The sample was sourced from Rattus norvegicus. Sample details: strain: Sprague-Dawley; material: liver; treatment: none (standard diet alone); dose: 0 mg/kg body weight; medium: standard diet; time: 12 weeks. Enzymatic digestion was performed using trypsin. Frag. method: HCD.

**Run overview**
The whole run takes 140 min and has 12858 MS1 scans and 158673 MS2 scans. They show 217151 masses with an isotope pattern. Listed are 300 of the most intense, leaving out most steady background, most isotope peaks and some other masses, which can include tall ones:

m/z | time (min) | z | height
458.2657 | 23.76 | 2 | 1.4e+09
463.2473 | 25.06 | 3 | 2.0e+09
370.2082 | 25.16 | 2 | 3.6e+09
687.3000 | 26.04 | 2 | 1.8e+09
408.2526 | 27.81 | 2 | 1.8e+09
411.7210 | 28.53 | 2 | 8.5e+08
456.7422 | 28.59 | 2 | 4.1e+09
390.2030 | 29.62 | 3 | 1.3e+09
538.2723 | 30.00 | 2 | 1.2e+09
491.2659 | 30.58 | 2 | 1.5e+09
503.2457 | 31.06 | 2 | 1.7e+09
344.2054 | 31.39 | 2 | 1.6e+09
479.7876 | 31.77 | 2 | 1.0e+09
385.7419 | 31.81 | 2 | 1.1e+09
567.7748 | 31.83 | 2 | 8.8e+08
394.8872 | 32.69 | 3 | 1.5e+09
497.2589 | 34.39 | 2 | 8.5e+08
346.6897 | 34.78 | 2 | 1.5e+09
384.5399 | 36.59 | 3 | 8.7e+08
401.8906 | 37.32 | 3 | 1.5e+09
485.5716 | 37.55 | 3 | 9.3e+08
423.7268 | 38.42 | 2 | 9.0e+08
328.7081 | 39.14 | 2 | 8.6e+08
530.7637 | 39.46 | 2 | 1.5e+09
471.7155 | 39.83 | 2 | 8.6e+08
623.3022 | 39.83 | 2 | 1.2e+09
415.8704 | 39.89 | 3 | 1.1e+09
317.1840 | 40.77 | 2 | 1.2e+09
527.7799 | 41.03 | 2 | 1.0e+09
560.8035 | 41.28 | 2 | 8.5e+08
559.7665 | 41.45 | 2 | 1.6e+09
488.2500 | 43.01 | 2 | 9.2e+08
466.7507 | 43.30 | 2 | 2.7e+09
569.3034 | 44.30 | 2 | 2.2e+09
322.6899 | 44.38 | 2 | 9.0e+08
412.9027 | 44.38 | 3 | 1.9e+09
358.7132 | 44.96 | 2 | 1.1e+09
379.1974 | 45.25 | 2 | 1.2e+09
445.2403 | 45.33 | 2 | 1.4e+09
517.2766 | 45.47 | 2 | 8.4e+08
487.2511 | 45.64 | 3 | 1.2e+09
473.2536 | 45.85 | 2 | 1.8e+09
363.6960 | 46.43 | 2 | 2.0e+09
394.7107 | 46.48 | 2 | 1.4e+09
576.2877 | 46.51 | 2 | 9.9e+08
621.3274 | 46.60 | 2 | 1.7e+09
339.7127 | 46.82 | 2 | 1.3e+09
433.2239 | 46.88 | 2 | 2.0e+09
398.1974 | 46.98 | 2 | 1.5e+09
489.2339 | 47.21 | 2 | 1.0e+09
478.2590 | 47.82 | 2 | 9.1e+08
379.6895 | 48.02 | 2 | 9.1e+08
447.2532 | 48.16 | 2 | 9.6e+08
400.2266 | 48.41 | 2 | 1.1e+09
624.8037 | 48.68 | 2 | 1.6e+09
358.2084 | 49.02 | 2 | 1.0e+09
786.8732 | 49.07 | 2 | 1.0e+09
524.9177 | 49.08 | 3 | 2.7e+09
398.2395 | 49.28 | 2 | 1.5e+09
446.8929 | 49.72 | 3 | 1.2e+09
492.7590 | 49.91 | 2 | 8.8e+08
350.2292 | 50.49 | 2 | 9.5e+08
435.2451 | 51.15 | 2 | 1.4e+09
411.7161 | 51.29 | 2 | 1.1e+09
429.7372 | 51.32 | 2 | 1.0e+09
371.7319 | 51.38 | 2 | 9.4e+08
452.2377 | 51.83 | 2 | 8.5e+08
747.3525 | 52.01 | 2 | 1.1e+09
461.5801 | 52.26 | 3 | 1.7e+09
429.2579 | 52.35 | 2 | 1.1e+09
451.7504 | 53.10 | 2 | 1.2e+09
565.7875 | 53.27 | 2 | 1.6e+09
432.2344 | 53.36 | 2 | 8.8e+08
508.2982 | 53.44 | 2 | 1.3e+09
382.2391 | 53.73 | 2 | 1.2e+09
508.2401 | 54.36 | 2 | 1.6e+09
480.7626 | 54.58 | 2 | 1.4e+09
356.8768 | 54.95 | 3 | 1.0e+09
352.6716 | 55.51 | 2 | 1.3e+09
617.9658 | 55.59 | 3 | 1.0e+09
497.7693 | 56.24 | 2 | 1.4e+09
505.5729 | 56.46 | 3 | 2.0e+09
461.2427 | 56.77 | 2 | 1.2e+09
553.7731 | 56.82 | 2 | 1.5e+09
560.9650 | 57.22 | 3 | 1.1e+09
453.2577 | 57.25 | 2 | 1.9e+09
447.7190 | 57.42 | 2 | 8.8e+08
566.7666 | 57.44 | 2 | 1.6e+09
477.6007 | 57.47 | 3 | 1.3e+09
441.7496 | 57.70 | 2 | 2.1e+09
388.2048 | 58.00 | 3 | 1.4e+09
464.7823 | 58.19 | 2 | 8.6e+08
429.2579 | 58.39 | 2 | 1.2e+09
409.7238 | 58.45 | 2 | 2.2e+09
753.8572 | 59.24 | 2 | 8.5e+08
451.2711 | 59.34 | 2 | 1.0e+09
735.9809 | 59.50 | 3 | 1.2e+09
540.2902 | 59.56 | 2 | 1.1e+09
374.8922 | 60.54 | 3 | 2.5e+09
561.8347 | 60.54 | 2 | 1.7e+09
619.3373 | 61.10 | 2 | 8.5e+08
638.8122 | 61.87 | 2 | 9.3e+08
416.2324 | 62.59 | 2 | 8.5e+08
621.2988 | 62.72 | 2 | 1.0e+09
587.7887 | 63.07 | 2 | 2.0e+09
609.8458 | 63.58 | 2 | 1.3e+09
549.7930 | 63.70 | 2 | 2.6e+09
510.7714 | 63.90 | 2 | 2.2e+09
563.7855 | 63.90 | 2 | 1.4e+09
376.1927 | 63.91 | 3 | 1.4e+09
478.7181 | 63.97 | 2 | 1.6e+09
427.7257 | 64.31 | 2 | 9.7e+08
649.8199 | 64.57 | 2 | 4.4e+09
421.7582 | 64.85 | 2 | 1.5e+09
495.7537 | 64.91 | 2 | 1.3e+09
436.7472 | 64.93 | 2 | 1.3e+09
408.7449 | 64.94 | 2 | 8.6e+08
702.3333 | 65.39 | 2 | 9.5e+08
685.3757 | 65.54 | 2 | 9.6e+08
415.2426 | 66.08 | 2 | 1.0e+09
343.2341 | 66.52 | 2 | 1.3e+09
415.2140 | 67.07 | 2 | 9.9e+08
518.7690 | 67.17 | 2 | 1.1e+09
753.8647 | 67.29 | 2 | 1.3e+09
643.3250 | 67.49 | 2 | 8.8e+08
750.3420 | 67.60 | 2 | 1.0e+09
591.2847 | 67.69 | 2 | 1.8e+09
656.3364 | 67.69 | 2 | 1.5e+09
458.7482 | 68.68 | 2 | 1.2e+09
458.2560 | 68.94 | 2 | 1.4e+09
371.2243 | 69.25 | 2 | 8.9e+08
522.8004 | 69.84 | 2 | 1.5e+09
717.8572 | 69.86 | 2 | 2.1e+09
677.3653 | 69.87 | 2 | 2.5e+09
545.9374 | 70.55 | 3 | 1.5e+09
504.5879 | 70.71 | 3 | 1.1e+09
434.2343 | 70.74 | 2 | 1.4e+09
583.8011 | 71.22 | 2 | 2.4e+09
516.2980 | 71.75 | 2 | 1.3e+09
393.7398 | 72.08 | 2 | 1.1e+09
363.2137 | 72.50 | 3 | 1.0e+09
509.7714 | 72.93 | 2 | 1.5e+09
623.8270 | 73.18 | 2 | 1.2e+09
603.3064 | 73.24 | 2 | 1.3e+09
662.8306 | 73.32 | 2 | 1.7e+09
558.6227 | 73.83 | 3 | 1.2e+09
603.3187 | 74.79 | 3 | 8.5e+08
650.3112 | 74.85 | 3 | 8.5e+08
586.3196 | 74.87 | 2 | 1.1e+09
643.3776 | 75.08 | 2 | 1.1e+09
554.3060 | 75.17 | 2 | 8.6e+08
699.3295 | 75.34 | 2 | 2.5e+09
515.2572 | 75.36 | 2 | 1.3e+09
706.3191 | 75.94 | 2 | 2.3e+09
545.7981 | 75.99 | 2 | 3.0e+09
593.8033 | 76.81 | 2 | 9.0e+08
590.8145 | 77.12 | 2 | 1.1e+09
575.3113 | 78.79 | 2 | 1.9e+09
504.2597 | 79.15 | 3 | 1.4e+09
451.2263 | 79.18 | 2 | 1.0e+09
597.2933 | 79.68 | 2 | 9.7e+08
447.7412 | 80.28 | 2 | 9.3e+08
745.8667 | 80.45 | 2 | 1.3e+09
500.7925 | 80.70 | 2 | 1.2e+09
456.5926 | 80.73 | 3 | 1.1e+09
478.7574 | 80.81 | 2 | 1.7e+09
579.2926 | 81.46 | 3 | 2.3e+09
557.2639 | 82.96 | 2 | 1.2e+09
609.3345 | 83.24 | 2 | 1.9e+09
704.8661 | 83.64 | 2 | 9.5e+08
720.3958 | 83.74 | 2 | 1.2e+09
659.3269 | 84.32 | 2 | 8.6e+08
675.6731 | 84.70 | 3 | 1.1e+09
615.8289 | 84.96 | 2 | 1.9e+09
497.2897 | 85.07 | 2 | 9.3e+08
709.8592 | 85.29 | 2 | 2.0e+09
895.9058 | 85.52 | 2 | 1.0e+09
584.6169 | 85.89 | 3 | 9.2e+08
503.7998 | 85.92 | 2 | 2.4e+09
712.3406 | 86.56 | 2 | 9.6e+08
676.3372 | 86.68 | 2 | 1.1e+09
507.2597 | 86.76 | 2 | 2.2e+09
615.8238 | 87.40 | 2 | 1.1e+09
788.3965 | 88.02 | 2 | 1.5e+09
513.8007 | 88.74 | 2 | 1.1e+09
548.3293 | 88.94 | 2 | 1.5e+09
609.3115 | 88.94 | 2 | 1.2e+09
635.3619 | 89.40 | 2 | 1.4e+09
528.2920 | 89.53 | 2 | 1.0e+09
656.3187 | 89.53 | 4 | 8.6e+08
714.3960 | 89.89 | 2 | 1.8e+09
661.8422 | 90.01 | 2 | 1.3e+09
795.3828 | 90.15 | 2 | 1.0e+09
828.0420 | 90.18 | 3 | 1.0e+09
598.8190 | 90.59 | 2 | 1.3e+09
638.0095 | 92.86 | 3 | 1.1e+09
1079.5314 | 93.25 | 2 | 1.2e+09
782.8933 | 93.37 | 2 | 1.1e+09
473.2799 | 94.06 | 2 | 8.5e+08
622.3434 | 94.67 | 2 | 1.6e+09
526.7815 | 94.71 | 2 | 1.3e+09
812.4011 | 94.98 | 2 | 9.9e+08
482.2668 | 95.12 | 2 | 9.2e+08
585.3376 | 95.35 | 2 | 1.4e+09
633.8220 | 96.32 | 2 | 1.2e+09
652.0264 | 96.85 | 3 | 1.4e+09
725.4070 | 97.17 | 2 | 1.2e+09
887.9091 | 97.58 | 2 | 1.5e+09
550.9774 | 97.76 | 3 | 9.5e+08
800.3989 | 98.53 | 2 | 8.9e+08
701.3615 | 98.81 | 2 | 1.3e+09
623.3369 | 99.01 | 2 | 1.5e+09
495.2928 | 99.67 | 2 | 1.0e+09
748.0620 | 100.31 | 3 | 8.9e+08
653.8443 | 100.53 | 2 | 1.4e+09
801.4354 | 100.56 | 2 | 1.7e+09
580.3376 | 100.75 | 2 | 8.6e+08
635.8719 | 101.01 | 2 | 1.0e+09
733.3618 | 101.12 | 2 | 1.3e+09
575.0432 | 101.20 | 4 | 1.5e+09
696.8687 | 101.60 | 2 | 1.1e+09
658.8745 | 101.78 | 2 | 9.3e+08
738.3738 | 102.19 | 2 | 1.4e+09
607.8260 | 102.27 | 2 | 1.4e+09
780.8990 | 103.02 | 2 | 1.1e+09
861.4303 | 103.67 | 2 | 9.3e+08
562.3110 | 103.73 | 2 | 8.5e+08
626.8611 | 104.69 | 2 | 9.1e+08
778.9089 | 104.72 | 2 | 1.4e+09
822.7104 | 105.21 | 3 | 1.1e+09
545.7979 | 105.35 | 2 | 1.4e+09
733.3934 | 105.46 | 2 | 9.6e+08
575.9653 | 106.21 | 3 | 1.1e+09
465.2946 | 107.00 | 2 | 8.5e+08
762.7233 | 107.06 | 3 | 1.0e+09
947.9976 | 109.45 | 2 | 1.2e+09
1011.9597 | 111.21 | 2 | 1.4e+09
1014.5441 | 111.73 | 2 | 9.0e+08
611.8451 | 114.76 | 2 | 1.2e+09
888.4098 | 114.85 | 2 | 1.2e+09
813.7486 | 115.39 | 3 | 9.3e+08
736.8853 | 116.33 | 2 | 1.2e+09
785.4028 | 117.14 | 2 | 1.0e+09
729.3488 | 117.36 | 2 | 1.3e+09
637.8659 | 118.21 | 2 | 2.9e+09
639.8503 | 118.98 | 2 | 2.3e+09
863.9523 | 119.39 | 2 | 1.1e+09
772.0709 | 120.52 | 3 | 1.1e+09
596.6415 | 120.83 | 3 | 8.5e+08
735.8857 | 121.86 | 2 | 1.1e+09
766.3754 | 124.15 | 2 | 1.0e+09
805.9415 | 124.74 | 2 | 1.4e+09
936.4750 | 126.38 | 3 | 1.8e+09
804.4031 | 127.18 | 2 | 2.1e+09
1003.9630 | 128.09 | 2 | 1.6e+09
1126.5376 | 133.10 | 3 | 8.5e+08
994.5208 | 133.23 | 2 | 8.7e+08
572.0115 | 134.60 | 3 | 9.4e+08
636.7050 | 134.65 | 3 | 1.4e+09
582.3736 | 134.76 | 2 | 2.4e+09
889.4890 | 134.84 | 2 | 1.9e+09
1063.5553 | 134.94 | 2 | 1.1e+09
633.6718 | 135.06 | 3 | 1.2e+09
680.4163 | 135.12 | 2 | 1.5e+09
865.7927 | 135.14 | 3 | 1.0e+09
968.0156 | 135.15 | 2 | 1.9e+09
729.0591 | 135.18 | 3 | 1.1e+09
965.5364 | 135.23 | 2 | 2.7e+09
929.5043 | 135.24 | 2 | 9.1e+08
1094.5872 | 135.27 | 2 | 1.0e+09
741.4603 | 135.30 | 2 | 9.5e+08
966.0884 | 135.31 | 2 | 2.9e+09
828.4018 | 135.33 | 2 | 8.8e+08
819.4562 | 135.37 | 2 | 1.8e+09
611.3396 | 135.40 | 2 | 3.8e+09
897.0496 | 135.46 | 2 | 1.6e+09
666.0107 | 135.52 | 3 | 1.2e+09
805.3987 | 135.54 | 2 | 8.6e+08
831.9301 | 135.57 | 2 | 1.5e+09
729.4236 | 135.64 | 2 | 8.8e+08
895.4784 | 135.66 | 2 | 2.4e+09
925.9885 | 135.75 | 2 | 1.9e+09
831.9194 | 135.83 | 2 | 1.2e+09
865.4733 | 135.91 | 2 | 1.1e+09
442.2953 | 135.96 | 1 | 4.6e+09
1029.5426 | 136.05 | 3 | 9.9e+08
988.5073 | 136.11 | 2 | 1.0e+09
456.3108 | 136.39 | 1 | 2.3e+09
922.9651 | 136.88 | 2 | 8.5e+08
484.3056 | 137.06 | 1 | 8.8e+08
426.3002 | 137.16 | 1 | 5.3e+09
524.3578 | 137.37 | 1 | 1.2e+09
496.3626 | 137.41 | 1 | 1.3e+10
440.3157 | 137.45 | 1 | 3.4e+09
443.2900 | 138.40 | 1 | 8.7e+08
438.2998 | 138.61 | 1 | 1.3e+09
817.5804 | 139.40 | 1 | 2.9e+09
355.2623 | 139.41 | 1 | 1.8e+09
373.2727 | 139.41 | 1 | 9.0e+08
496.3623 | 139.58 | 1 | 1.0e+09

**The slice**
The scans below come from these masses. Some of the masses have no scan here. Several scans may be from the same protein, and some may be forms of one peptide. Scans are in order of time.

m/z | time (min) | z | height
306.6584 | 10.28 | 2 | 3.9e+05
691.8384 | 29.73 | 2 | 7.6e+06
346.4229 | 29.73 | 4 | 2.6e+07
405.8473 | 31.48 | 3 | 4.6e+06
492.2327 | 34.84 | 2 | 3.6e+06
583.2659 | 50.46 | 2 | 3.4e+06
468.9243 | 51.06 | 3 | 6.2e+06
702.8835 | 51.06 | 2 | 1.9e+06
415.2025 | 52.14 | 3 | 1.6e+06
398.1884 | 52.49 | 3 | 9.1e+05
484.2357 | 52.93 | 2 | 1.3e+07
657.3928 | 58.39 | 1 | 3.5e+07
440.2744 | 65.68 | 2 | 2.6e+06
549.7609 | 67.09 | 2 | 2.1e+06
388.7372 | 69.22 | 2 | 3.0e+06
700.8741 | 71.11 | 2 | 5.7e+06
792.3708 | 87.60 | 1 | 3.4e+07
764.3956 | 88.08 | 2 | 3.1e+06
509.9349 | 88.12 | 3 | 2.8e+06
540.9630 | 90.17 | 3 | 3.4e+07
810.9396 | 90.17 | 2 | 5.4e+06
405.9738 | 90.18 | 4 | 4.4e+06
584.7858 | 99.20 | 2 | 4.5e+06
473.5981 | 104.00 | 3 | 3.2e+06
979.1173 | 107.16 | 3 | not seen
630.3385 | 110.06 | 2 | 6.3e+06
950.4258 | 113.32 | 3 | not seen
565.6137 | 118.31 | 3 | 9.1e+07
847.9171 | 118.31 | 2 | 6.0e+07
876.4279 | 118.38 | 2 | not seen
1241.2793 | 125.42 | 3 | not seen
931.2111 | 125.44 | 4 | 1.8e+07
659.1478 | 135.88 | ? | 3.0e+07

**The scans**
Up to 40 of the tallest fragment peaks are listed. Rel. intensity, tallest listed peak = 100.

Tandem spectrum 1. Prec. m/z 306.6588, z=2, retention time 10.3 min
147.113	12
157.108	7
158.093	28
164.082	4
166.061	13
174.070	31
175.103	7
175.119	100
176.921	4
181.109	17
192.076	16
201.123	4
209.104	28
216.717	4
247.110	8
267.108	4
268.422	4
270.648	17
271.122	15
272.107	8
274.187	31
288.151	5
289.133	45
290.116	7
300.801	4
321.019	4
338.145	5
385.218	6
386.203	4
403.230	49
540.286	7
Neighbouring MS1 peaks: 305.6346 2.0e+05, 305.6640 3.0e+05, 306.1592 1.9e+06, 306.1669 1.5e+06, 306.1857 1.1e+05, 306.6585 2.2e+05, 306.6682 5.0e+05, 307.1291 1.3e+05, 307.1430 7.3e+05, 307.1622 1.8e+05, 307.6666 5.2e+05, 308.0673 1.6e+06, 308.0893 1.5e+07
Proposed sequence: no confident match

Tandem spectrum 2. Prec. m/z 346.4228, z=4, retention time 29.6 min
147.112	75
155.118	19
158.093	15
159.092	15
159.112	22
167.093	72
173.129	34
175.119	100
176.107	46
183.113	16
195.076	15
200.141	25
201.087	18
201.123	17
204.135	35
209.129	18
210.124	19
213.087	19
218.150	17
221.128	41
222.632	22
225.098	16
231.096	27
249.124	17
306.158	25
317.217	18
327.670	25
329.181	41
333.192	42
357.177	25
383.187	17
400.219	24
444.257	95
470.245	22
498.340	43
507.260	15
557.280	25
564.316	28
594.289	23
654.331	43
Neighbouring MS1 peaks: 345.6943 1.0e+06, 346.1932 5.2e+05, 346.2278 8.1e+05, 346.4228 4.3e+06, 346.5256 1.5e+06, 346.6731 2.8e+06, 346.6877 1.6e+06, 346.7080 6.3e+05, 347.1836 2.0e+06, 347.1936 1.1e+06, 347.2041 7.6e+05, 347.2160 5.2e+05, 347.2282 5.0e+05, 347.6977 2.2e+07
Proposed sequence: AKEAAEEPSHWK [99%]
Assigned peaks: 147.112 (y1) | 159.092 (imm. W) | 183.113 (b2-NH3) | 200.141 (b2) | 327.670 (y5^2+) | 329.181 (b3) | 333.192 (y2) | 383.187 (b4-NH3) | 400.219 (b4) | 470.245 (y3) | 557.280 (y4) | 654.331 (y5)

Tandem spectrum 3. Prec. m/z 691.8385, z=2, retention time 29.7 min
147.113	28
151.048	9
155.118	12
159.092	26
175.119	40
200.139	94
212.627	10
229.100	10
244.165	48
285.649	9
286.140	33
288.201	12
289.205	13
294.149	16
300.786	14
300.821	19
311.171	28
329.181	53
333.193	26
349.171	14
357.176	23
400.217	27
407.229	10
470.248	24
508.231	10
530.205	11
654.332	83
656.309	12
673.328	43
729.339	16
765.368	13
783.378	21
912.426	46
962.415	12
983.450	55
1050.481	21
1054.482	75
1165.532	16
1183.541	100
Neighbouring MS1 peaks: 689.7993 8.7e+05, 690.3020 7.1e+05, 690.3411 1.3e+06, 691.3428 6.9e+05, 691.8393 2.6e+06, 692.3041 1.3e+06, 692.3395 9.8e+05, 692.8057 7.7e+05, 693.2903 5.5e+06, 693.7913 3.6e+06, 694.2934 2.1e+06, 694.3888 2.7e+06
The same neutral mass as scan 2, at another charge and at about the same time. The peaks in common include scan 2's b2, b3, b4, y1, y2, y3 and y5.
Proposed sequence: AKEAAEEPSHWK [99%]
Assigned peaks: 147.113 (y1) | 159.092 (imm. W) | 200.139 (b2) | 311.171 (b3-H2O) | 329.181 (b3) | 333.193 (y2) | 400.217 (b4) | 470.248 (y3) | 508.231 (internal PSHW) | 654.332 (y5) | 656.309 (y11^2+) | 729.339 (b7) | 765.368 (y6-H2O) | 783.378 (y6) | 912.426 (y7) | 983.450 (y8) | 1050.481 (b10) | 1054.482 (y9) | 1165.532 (y10-H2O) | 1183.541 (y10)

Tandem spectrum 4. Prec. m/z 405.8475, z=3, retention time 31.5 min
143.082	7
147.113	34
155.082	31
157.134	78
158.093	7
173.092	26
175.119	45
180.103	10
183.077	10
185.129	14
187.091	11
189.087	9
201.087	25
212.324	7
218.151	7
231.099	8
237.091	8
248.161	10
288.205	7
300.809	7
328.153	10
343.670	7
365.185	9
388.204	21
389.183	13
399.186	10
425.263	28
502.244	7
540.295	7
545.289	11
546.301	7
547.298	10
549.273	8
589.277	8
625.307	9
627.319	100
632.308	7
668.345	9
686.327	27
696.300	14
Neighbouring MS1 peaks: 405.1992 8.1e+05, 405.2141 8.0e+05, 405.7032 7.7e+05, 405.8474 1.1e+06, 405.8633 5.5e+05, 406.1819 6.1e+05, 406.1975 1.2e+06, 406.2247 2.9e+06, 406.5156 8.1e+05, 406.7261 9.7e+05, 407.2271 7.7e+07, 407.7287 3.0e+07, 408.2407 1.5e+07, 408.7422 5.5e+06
Proposed sequence: EAAEEPSHW(diox)K [90%]
Assigned peaks: 147.113 (y1) | 173.092 (a2) | 183.077 (b2-H2O) | 201.087 (b2) | 343.670 (y5^2+) | 365.185 (y2) | 399.186 (y6-H2O^2+) | 502.244 (y3) | 589.277 (y4) | 686.327 (y5)

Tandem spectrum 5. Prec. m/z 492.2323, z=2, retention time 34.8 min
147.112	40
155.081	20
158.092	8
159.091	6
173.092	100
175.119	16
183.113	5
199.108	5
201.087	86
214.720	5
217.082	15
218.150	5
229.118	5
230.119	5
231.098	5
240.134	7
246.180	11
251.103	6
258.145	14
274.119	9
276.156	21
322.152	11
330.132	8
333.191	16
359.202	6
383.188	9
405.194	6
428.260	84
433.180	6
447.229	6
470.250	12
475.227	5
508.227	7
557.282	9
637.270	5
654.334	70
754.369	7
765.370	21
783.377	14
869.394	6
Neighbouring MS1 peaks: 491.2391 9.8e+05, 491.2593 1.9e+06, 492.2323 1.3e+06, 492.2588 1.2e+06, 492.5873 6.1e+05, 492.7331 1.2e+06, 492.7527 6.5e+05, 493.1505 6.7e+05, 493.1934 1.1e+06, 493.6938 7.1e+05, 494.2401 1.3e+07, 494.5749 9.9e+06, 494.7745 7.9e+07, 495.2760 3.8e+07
Against scan 2, the neutral mass is about 399.21 Da lighter. Shared peaks include that scan's y1, y2, y3, y4 and y5.
Proposed sequence: AEEPSHWK [99%]
Assigned peaks: 147.112 (y1) | 159.091 (imm. W) | 173.092 (a2) | 201.087 (b2) | 322.152 (internal PSH) | 330.132 (b3) | 333.191 (y2) | 383.188 (y6-H2O^2+) | 470.250 (y3) | 508.227 (internal PSHW) | 557.282 (y4) | 654.334 (y5) | 765.370 (y6-H2O) | 783.377 (y6)

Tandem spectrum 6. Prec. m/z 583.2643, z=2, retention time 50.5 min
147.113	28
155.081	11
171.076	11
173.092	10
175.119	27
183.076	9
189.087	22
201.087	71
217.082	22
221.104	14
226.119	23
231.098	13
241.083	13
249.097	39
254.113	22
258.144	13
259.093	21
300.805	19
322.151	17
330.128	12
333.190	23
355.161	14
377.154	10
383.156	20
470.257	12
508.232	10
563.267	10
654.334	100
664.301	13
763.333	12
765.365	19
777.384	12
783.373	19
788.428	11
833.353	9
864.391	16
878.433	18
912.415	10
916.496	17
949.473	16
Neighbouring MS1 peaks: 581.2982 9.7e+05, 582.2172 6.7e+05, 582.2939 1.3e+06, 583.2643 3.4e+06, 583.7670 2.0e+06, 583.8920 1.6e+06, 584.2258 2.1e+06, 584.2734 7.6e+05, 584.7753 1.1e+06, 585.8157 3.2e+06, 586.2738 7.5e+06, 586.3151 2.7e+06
Against scan 5, this peptide measures about 182.06 Da heavier. Shared peaks include scan 5's y1, y2, y3, y5 and y6. Shifted by that mass: that scan's b2 to 383.156 (b4 here).
Proposed sequence: (pyro)-EAAEEPSHWK [70%]
Assigned peaks: 147.113 (y1) | 155.081 (a2) | 183.076 (b2) | 226.119 (a3) | 254.113 (b3) | 322.151 (internal PSH) | 330.128 (internal AEE) | 333.190 (y2) | 355.161 (a4) | 383.156 (b4) | 470.257 (y3) | 508.232 (internal PSHW) | 654.334 (y5) | 765.365 (y6-H2O) | 783.373 (y6) | 833.353 (b8) | 912.415 (y7)

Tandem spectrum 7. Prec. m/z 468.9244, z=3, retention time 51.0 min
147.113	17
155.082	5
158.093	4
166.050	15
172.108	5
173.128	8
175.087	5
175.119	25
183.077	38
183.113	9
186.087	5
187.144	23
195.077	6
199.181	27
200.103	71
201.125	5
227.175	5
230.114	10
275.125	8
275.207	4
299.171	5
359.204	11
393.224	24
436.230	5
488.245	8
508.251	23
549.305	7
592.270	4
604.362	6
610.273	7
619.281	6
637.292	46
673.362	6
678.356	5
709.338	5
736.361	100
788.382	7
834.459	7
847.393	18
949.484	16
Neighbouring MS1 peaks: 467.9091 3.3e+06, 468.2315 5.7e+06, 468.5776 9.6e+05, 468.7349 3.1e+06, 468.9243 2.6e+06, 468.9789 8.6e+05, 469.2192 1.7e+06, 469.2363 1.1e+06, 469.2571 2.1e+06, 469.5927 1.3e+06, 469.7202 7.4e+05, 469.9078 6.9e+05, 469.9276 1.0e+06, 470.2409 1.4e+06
Proposed sequence: LITQDTESELKK [90%]
Assigned peaks: 147.113 (y1) | 199.181 (a2) | 227.175 (b2) | 275.207 (y2) | 604.362 (y5) | 834.459 (y7) | 949.484 (y8)
Another precursor seems to contribute: AQVEDAFR, 2+, precursor 468.23. Ions: 175.119 (y1) | 200.103 (b2) | 299.171 (b3) | 393.224 (y3) | 508.251 (y4) | 637.292 (y5) | 736.361 (y6)

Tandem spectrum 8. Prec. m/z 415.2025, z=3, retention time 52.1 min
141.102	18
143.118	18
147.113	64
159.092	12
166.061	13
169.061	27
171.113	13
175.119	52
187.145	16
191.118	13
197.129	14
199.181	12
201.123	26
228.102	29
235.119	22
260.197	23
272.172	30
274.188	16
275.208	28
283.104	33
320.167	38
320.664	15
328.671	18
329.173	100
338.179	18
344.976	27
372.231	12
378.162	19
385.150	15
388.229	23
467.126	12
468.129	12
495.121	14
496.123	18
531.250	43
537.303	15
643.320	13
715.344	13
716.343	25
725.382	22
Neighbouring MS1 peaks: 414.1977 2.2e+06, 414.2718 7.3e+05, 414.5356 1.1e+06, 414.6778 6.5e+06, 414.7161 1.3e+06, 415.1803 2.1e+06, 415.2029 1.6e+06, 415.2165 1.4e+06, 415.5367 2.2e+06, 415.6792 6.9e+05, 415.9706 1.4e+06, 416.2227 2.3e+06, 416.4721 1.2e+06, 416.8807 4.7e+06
Proposed sequence: EGNFASTFDKK [90%]
Assigned peaks: 147.113 (y1) | 169.061 (b2-H2O) | 275.208 (y2) | 283.104 (b3-H2O) | 372.231 (y3-H2O) | 537.303 (y4) | 725.382 (y6)

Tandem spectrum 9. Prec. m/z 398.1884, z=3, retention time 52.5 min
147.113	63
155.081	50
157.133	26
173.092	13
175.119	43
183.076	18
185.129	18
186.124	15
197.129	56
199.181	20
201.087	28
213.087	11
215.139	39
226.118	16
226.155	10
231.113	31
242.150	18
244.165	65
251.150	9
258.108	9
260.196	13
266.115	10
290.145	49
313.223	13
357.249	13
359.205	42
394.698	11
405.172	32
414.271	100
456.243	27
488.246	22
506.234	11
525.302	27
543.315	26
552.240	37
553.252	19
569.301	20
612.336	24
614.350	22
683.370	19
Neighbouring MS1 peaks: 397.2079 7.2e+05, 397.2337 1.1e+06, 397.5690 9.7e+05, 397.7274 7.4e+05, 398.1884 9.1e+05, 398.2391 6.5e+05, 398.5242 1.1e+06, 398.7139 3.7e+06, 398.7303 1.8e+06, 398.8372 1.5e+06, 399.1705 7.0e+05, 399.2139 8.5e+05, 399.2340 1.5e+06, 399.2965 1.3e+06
Proposed sequence: M(ox)EKDYSYLK [35%]
Assigned peaks: 147.113 (y1) | 213.087 (b2-CH4SO) | 260.196 (y2) | 394.698 (y6^2+) | 405.172 (b3)

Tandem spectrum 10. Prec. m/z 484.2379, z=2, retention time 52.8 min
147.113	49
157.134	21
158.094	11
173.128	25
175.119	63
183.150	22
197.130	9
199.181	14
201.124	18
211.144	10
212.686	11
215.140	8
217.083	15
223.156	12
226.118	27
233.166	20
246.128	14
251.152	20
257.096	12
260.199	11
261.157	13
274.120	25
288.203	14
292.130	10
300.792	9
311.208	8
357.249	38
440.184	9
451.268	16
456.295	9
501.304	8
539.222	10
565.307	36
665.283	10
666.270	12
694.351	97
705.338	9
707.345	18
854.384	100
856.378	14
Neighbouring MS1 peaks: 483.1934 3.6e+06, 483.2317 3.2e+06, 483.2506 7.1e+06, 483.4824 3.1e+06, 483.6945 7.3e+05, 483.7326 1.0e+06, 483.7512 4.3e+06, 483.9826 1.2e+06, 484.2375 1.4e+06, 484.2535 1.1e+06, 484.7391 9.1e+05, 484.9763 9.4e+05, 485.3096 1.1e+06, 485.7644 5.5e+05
Proposed sequence: LC(cam)ENYIR [99%]
Assigned peaks: 158.094 (y1-NH3) | 175.119 (y1) | 246.128 (a2) | 274.120 (b2) | 288.203 (y2) | 451.268 (y3) | 565.307 (y4) | 694.351 (y5) | 854.384 (y6)

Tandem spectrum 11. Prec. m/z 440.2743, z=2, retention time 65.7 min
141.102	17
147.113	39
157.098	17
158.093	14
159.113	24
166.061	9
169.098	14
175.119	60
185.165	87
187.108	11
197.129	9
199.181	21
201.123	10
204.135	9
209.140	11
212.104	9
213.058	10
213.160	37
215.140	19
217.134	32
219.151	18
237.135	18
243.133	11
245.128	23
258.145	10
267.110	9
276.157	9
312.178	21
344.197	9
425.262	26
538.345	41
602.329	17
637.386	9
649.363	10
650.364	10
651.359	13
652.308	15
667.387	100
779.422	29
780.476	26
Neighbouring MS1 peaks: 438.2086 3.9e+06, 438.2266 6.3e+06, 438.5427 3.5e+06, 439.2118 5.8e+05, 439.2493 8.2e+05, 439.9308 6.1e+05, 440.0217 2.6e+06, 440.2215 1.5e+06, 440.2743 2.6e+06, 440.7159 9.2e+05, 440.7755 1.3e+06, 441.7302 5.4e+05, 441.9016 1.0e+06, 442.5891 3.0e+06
Proposed sequence: VLEILHR [99%]
Assigned peaks: 158.093 (y1-NH3) | 175.119 (y1) | 185.165 (a2) | 213.160 (b2) | 215.140 (internal LE-CO) | 243.133 (internal LE) | 312.178 (y2) | 425.262 (y3) | 538.345 (y4) | 650.364 (y5-NH3) | 667.387 (y5) | 780.476 (y6)

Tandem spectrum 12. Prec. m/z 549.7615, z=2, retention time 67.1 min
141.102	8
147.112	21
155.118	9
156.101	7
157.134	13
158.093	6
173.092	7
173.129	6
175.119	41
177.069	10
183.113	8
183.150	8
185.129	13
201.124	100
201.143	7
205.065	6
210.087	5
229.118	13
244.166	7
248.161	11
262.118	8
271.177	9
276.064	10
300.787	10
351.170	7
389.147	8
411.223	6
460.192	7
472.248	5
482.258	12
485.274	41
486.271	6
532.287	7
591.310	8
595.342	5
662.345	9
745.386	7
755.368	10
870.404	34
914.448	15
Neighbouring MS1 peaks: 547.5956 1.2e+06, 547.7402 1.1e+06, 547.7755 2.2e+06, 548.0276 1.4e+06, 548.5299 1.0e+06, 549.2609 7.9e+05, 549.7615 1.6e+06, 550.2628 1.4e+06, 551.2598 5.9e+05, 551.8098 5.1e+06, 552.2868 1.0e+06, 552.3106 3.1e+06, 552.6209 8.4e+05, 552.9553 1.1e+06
Proposed sequence: DIDC(cam)IAYTK [99%]
Assigned peaks: 147.112 (y1) | 201.124 (a2) | 229.118 (b2) | 248.161 (y2) | 389.147 (internal IDC(cam)) | 411.223 (y3) | 482.258 (y4) | 595.342 (y5) | 755.368 (y6) | 870.404 (y7)

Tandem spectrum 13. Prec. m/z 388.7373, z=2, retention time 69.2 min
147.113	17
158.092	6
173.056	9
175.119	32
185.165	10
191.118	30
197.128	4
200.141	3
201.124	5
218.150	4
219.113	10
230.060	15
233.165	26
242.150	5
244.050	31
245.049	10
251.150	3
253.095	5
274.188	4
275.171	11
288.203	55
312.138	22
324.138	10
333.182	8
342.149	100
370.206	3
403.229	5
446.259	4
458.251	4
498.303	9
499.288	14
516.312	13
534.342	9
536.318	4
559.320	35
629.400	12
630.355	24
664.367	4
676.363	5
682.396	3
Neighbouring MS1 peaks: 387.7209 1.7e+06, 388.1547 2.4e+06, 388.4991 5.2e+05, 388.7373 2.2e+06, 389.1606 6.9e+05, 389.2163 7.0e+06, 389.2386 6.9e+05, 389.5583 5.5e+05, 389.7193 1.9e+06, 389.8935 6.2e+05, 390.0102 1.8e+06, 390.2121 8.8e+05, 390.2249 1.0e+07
Proposed sequence: FLQLGAK [99%]
Assigned peaks: 147.113 (y1) | 200.141 (y2-H2O) | 201.124 (y2-NH3) | 218.150 (y2) | 233.165 (a2) | 242.150 (internal LGA) | 275.171 (y3) | 370.206 (internal QLGA) | 499.288 (y5-NH3) | 516.312 (y5) | 559.320 (b5) | 629.400 (y6) | 630.355 (b6)

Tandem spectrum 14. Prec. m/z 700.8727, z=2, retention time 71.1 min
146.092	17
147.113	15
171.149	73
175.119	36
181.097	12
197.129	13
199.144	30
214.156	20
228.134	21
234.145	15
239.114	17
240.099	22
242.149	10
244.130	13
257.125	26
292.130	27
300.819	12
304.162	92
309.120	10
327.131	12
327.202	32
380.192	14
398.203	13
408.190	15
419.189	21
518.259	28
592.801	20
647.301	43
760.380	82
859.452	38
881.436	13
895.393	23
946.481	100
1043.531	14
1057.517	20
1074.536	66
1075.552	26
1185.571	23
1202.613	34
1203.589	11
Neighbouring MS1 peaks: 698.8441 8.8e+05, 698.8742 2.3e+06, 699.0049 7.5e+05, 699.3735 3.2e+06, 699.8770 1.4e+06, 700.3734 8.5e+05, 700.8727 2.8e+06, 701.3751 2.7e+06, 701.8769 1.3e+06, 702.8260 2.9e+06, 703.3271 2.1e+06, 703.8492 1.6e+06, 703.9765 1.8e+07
Proposed sequence: VVQQSVLEVDER [99%]
Assigned peaks: 171.149 (a2) | 175.119 (y1) | 199.144 (b2) | 228.134 (internal VQ) | 257.125 (internal QQ) | 304.162 (y2) | 327.202 (b3) | 419.189 (y3) | 518.259 (y4) | 592.801 (y10-H2O^2+) | 647.301 (y5) | 760.380 (y6) | 859.452 (y7) | 946.481 (y8) | 1057.517 (y9-NH3) | 1074.536 (y9) | 1185.571 (y10-NH3) | 1202.613 (y10)

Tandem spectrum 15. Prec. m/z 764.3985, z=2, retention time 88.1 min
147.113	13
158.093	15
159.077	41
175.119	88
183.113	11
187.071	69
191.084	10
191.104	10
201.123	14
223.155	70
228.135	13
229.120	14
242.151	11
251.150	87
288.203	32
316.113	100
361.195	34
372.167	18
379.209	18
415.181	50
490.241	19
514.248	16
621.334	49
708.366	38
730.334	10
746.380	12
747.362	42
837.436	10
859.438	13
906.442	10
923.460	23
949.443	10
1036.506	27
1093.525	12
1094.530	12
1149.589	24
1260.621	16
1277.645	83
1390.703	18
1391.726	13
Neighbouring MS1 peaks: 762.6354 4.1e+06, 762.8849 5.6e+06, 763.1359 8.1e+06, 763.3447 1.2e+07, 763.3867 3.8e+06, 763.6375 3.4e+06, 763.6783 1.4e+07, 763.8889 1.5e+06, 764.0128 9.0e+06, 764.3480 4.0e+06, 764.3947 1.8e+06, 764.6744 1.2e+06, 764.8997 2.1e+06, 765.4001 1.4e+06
Proposed sequence: HLQINQTFEELR [90%]
Assigned peaks: 158.093 (y1-NH3) | 175.119 (y1) | 223.155 (a2) | 228.135 (internal IN) | 242.151 (internal LQ) | 251.150 (b2) | 288.203 (y2) | 361.195 (b3-H2O) | 379.209 (b3) | 1036.506 (y8) | 1094.530 (b9-NH3) | 1149.589 (y9) | 1260.621 (y10-NH3) | 1277.645 (y10)
Another precursor seems to contribute: DAEVVLC(cam)GGTESM(ox)SQSPYSVR, 3+, precursor 763.34. Ions: 187.071 (b2) | 316.113 (b3) | 415.181 (b4) | 514.248 (b5) | 621.334 (y5) | 708.366 (y6) | 923.460 (y8)

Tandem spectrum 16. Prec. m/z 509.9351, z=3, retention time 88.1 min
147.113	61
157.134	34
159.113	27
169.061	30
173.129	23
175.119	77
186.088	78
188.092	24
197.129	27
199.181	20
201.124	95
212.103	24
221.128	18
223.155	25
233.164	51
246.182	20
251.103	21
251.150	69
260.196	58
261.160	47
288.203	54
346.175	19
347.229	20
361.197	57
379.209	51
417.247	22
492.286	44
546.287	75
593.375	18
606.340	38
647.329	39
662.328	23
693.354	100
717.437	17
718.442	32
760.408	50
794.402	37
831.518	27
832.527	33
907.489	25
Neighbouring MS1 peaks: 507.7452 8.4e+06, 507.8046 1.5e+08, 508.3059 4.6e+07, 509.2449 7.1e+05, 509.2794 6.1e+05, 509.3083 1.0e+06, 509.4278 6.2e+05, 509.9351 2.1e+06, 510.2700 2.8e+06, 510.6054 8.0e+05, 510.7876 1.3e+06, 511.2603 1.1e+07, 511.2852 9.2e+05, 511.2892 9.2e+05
The same neutral mass as scan 15, at another charge and at about the same time. The peaks in common include that scan's b2, b3, y1 and y2.
Proposed sequence: HLQINQTFEELR [99%]
Assigned peaks: 175.119 (y1) | 223.155 (a2) | 251.150 (b2) | 288.203 (y2) | 361.197 (b3-H2O) | 379.209 (b3) | 417.247 (y3) | 492.286 (b4) | 546.287 (y4) | 606.340 (b5) | 693.354 (y5) | 794.402 (y6)

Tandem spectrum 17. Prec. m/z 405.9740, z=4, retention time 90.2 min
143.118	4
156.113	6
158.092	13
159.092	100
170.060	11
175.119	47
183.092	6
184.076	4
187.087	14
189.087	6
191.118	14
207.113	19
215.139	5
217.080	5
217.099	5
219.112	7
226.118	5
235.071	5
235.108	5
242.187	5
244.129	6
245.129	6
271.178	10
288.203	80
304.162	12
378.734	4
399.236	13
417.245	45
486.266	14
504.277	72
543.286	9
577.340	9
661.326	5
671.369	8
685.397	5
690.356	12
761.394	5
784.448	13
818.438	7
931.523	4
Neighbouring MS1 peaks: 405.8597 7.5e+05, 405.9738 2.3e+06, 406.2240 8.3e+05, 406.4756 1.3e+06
Proposed sequence: LKDKEVAFWSELR [99%]
Assigned peaks: 158.092 (y1-NH3) | 159.092 (imm. W) | 175.119 (y1) | 189.087 (internal SE-CO) | 191.118 (internal AF-CO) | 217.080 (internal SE) | 219.112 (internal AF) | 242.187 (b2) | 244.129 (y4-NH3^2+) | 271.178 (y2-NH3) | 288.203 (y2) | 399.236 (y3-H2O) | 417.245 (y3) | 486.266 (y4-H2O) | 504.277 (y4) | 690.356 (y5) | 784.448 (b7) | 931.523 (b8)

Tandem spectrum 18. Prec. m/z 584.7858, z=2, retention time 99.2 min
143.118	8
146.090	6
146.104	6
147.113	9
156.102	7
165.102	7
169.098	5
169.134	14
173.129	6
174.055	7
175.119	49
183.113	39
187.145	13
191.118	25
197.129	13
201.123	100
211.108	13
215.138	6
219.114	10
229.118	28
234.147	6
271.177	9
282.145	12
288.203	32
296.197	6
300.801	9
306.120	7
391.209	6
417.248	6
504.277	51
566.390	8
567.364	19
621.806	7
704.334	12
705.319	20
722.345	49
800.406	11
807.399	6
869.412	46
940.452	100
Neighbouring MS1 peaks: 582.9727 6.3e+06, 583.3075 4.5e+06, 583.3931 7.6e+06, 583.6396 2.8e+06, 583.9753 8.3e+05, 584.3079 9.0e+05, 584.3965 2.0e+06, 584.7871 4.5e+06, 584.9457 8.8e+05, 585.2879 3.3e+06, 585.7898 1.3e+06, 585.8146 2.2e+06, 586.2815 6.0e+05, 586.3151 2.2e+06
Relative to scan 17, this peptide measures about 452.31 Da lighter. Recurring here: scan 17's y1, y2, y3 and y4.
Proposed sequence: EVAFW(diox)SELR [90%]
Assigned peaks: 175.119 (y1) | 191.118 (internal AF-CO) | 201.123 (a2) | 211.108 (b2-H2O) | 219.114 (internal AF) | 229.118 (b2) | 271.177 (y2-NH3) | 282.145 (b3-H2O) | 288.203 (y2) | 417.248 (y3) | 504.277 (y4) | 704.334 (y5-H2O) | 705.319 (y5-NH3) | 722.345 (y5) | 869.412 (y6) | 940.452 (y7)

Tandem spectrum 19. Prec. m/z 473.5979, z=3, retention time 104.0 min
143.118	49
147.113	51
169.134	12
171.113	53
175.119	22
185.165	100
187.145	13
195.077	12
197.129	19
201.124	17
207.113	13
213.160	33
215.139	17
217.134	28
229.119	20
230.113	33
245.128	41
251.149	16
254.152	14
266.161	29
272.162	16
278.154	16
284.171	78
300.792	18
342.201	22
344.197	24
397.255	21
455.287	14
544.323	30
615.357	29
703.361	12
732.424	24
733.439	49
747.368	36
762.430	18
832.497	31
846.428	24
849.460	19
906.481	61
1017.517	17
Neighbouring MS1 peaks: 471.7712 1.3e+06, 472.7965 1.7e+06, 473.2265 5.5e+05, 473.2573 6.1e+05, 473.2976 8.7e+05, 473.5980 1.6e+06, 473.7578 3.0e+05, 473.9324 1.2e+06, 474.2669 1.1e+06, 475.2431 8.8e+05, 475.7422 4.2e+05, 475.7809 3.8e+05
Proposed sequence: LGLTQGSFAFIHK [99%]
Assigned peaks: 143.118 (a2) | 147.113 (y1) | 171.113 (b2) | 266.161 (y2-H2O) | 272.162 (internal GLT) | 284.171 (y2) | 397.255 (y3) | 544.323 (y4) | 615.357 (y5) | 762.430 (y6) | 849.460 (y7) | 906.481 (y8) | 1017.517 (y9-NH3)

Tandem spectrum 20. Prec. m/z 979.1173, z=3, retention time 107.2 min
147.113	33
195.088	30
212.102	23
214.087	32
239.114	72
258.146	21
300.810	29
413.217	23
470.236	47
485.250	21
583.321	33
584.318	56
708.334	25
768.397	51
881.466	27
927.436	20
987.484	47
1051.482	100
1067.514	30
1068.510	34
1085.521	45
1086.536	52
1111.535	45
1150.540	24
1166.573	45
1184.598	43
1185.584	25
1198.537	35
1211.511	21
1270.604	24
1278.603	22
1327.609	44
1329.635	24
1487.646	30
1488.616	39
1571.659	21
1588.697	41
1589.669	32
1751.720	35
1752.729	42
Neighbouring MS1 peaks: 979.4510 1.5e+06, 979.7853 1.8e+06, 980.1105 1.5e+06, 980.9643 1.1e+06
Proposed sequence: HTVFVLDDGTVYTC(cam)GC(cam)NDLGQLGHEK [99%]
Assigned peaks: 147.113 (y1) | 195.088 (internal GH) | 239.114 (b2) | 258.146 (y2-H2O) | 413.217 (y3) | 470.236 (y4) | 485.250 (b4) | 583.321 (y5) | 584.318 (b5) | 768.397 (y7) | 881.466 (y8) | 1067.514 (b10-H2O) | 1068.510 (b10-H2O M+1) | 1085.521 (b10) | 1166.573 (b11-H2O) | 1184.598 (b11) | 1270.604 (y11) | 1327.609 (y12) | 1329.635 (b12-H2O) | 1487.646 (y13) | 1571.659 (y14-NH3) | 1588.697 (y14) | 1751.720 (y15) | 1752.729 (y15 M+1)

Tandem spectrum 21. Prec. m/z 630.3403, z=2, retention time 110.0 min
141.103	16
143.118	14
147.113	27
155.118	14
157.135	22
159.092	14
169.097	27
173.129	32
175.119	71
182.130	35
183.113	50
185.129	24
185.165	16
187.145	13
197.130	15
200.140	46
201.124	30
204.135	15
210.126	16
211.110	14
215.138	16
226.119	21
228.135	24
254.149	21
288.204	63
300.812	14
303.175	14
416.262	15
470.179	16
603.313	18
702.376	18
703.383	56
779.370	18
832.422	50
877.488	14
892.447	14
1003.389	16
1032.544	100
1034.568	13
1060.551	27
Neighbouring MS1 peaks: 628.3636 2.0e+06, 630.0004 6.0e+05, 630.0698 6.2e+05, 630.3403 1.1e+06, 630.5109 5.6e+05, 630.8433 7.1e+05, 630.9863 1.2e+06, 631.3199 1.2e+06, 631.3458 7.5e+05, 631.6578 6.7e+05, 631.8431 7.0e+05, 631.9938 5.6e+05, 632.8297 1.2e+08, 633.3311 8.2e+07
Proposed sequence: QVSLETWLQR [99%]
Assigned peaks: 159.092 (imm. W) | 175.119 (y1) | 200.140 (a2) | 210.126 (b2-H2O) | 211.110 (b2-NH3) | 228.135 (b2) | 303.175 (y2) | 416.262 (y3) | 703.383 (y5) | 832.422 (y6) | 1032.544 (y8)

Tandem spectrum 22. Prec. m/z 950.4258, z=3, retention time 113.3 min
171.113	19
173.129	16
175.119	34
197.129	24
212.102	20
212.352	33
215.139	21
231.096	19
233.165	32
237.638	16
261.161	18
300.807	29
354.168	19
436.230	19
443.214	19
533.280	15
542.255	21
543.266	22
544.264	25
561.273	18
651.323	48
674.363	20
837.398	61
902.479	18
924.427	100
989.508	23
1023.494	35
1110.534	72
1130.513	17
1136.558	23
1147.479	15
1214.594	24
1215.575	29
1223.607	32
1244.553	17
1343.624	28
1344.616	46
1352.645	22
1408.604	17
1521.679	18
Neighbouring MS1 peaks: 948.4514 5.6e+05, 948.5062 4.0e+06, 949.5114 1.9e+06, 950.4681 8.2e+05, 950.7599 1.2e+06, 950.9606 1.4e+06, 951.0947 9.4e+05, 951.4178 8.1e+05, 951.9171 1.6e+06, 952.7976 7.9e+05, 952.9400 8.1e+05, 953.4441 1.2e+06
Proposed sequence: LFNSSSNHLEDYNSMSVSWSQFNR [90%]
Assigned peaks: 175.119 (y1) | 233.165 (a2) | 261.161 (b2) | 436.230 (y3) | 651.323 (y5) | 837.398 (y6) | 924.427 (y7) | 1023.494 (y8) | 1110.534 (y9) | 1244.553 (b11) | 1521.679 (b13)

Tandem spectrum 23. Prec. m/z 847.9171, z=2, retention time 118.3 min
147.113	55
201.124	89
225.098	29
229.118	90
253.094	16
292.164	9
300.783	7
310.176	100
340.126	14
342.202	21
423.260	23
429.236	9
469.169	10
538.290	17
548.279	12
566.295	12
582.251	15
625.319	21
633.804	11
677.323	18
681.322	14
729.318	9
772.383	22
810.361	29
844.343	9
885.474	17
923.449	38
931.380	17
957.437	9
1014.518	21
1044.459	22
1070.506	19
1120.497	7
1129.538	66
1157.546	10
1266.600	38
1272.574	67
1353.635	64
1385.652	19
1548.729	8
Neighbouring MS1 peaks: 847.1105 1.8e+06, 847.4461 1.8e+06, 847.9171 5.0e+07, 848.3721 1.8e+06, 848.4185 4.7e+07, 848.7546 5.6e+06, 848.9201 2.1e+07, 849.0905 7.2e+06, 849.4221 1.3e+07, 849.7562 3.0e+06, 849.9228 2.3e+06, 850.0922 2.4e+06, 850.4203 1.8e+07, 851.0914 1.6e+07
Proposed sequence: DLISHDELFSDIYK [99%]
Assigned peaks: 147.113 (y1) | 201.124 (a2) | 225.098 (internal SH) | 229.118 (b2) | 253.094 (internal HD) | 292.164 (y2-H2O) | 310.176 (y2) | 340.126 (internal SHD) | 342.202 (b3) | 423.260 (y3) | 429.236 (b4) | 469.169 (internal SHDE) | 538.290 (y4) | 548.279 (b5-H2O) | 566.295 (b5) | 625.319 (y5) | 633.804 (y10^2+) | 677.323 (y11^2+) | 681.322 (b6) | 772.383 (y6) | 810.361 (b7) | 885.474 (y7) | 923.449 (b8) | 1014.518 (y8) | 1070.506 (b9) | 1129.538 (y9) | 1157.546 (b10) | 1266.600 (y10) | 1272.574 (b11) | 1353.635 (y11) | 1385.652 (b12) | 1548.729 (b13)

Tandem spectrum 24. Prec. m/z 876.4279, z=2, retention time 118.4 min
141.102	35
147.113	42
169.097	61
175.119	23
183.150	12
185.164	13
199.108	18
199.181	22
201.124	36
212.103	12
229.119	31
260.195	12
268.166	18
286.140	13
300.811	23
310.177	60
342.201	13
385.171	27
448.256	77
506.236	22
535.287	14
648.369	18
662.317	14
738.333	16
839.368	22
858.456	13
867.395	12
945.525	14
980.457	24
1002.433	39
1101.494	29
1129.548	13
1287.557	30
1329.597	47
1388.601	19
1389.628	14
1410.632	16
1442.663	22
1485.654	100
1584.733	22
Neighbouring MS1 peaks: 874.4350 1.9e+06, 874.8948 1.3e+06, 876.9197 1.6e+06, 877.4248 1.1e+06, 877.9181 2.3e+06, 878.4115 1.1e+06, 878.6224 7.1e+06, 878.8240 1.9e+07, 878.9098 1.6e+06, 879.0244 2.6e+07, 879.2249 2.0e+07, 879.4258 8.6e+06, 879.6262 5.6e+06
Relative to scan 23, this peptide measures about 57.02 Da heavier. The peaks in common include scan 23's b2, b3, y1, y2 and y9. Moved by the same mass: that scan's b6 to 738.333, b7 to 867.395, b8 to 980.457, b11 to 1329.597, b12 to 1442.663.
Proposed sequence: DLISH(cam)DELFSDIYK [75%]
Assigned peaks: 147.113 (y1) | 201.124 (a2) | 229.119 (b2) | 310.177 (y2) | 342.201 (b3) | 662.317 (y10^2+) | 738.333 (b6) | 867.395 (b7) | 980.457 (b8) | 1129.548 (y9) | 1329.597 (b11) | 1410.632 (y11) | 1442.663 (b12)

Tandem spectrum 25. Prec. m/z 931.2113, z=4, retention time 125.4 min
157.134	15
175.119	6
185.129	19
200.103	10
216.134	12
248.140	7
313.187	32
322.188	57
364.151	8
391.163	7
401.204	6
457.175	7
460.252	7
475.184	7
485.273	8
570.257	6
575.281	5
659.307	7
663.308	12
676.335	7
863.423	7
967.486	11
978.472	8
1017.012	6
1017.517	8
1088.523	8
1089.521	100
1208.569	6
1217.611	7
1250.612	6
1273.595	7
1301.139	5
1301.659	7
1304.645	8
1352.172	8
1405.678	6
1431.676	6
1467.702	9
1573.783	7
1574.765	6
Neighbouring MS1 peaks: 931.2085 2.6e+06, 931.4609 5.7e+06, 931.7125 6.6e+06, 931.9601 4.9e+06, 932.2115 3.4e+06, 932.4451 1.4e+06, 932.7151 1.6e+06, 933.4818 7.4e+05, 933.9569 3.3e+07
Proposed sequence: LAQFDTLAC(cam)TTGSSVHVFVNPATSKPESLPEDFR [99%]
Assigned peaks: 157.134 (a2) | 175.119 (y1) | 185.129 (b2) | 200.103 (internal AQ) | 216.134 (internal SK) | 313.187 (b3) | 322.188 (y2) | 364.151 (internal FDT) | 391.163 (internal QFD) | 401.204 (internal DTLA) | 460.252 (b4) | 485.273 (internal PATSK) | 575.281 (b5) | 659.307 (b6-NH3) | 663.308 (y5) | 676.335 (b6) | 863.423 (y7) | 967.486 (y17^2+) | 978.472 (y27^3+) | 1017.012 (y18^2+) | 1017.517 (y18^2+ M+1) | 1089.521 (y9) | 1217.611 (y10) | 1250.612 (y23^2+) | 1301.139 (y24^2+) | 1304.645 (y11) | 1405.678 (y12) | 1431.676 (y26^2+) | 1573.783 (y14)

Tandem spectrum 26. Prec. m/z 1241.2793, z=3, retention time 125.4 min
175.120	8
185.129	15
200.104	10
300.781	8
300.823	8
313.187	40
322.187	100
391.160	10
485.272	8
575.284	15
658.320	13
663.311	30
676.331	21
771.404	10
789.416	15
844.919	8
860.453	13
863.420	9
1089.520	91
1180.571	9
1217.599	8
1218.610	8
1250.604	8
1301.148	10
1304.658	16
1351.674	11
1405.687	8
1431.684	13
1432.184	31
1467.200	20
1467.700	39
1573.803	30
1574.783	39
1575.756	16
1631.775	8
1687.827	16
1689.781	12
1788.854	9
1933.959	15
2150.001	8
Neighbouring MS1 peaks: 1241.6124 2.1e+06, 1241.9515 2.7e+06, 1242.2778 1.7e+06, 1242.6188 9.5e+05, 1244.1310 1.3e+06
The same neutral mass as scan 25, in a different charge state and at about the same time. The peaks in common include that scan's y9, y10, y11, y12, y14, y23^2+, y24^2+ and y26^2+.
Proposed sequence: LAQFDTLAC(cam)TTGSSVHVFVNPATSKPESLPEDFR [99%]
Assigned peaks: 175.120 (y1) | 185.129 (b2) | 200.104 (internal AQ) | 313.187 (b3) | 322.187 (y2) | 391.160 (internal QFD) | 485.272 (internal PATSK) | 575.284 (b5) | 658.320 (b6-H2O) | 663.311 (y5) | 676.331 (b6) | 771.404 (b7-H2O) | 789.416 (b7) | 860.453 (b8) | 863.420 (y7) | 1089.520 (y9) | 1217.599 (y10) | 1218.610 (y10 M+1) | 1250.604 (y23^2+) | 1301.148 (y24^2+) | 1304.658 (y11) | 1351.674 (y25^2+) | 1405.687 (y12) | 1431.684 (y26^2+) | 1432.184 (y26^2+ M+1) | 1467.200 (y27^2+) | 1467.700 (y27^2+ M+1) | 1573.803 (y14) | 1631.775 (y30^2+) | 1687.827 (y15) | 1689.781 (b16) | 1788.854 (b17) | 1933.959 (y17)

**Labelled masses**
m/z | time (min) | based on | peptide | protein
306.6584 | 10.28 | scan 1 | unlabelled | -
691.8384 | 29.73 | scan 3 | AKEAAEEPSHWK | Ces1d
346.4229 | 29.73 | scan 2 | AKEAAEEPSHWK | Ces1d
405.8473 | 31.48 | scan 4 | EAAEEPSHW(diox)K | Ces1d
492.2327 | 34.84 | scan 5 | AEEPSHWK | Ces1d
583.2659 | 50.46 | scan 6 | (pyro)-EAAEEPSHWK (uncertain) | Ces1d, if the peptide is right
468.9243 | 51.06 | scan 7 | LITQDTESELKK | Stat5b (or a close relative)
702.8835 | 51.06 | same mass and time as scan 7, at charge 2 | LITQDTESELKK | Stat5b (or a close relative)
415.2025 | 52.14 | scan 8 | EGNFASTFDKK | Serpina10
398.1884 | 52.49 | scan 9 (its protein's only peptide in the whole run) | M(ox)EKDYSYLK (only a guess) | Specc1, if the peptide is right (rests on one peptide)
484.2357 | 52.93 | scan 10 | LC(cam)ENYIR | Unc45a
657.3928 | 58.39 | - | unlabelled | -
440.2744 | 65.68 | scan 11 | VLEILHR | Herc4
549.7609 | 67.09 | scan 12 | DIDC(cam)IAYTK | Osgep
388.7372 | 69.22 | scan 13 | FLQLGAK | Spg7
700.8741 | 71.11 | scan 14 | VVQQSVLEVDER | Serpina10
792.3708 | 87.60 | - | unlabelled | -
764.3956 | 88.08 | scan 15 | HLQINQTFEELR | Stat5b (or a close relative)
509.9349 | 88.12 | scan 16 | HLQINQTFEELR | Stat5b (or a close relative)
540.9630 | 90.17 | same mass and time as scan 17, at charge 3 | LKDKEVAFWSELR | Ces1d
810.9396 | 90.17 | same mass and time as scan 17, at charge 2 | LKDKEVAFWSELR | Ces1d
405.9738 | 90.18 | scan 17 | LKDKEVAFWSELR | Ces1d
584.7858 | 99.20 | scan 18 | EVAFW(diox)SELR | Ces1d
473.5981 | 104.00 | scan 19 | LGLTQGSFAFIHK | Serpina10
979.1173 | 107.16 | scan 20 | HTVFVLDDGTVYTC(cam)GC(cam)NDLGQLGHEK | Herc4
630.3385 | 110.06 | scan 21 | QVSLETWLQR | Stat5b (or a close relative)
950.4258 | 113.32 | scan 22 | LFNSSSNHLEDYNSMSVSWSQFNR | Stat5b
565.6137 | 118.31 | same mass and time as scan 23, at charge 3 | DLISHDELFSDIYK | Tpt1
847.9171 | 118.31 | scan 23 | DLISHDELFSDIYK | Tpt1
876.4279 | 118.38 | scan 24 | DLISH(cam)DELFSDIYK (uncertain) | Tpt1, if the peptide is right
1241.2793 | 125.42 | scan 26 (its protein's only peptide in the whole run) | LAQFDTLAC(cam)TTGSSVHVFVNPATSKPESLPEDFR | Them7 (rests on one peptide)
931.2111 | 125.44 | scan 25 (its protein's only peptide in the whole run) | LAQFDTLAC(cam)TTGSSVHVFVNPATSKPESLPEDFR | Them7 (rests on one peptide)
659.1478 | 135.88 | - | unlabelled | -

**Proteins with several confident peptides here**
- Scans 2, 3, 4, 5, 17 and 18: 5 peptides of Carboxylesterase 1D (Ces1d, P16303). These scans cover residues 537-561 of its 565 residues. Scan 6 may belong here too.
- Scans 7, 15, 16, 21 and 22: 4 peptides of Signal transducer and activator of transcription 5B (Stat5b, P52632). These scans cover residues 141-164, 208-217 and 537-560 of its 786 residues. 3 of the peptides could also come from a close relative.
- Scans 8, 14 and 19: 3 peptides of Protein Z-dependent protease inhibitor (Serpina10, Q62975). These scans cover residues 150-162, 264-274 and 374-385 of its 436 residues.
- Scans 11 and 20: 2 peptides of Probable E3 ubiquitin-protein ligase HERC4 (Herc4, Q5PQN1). These scans cover residues 45-70 and 596-602 of its 1057 residues.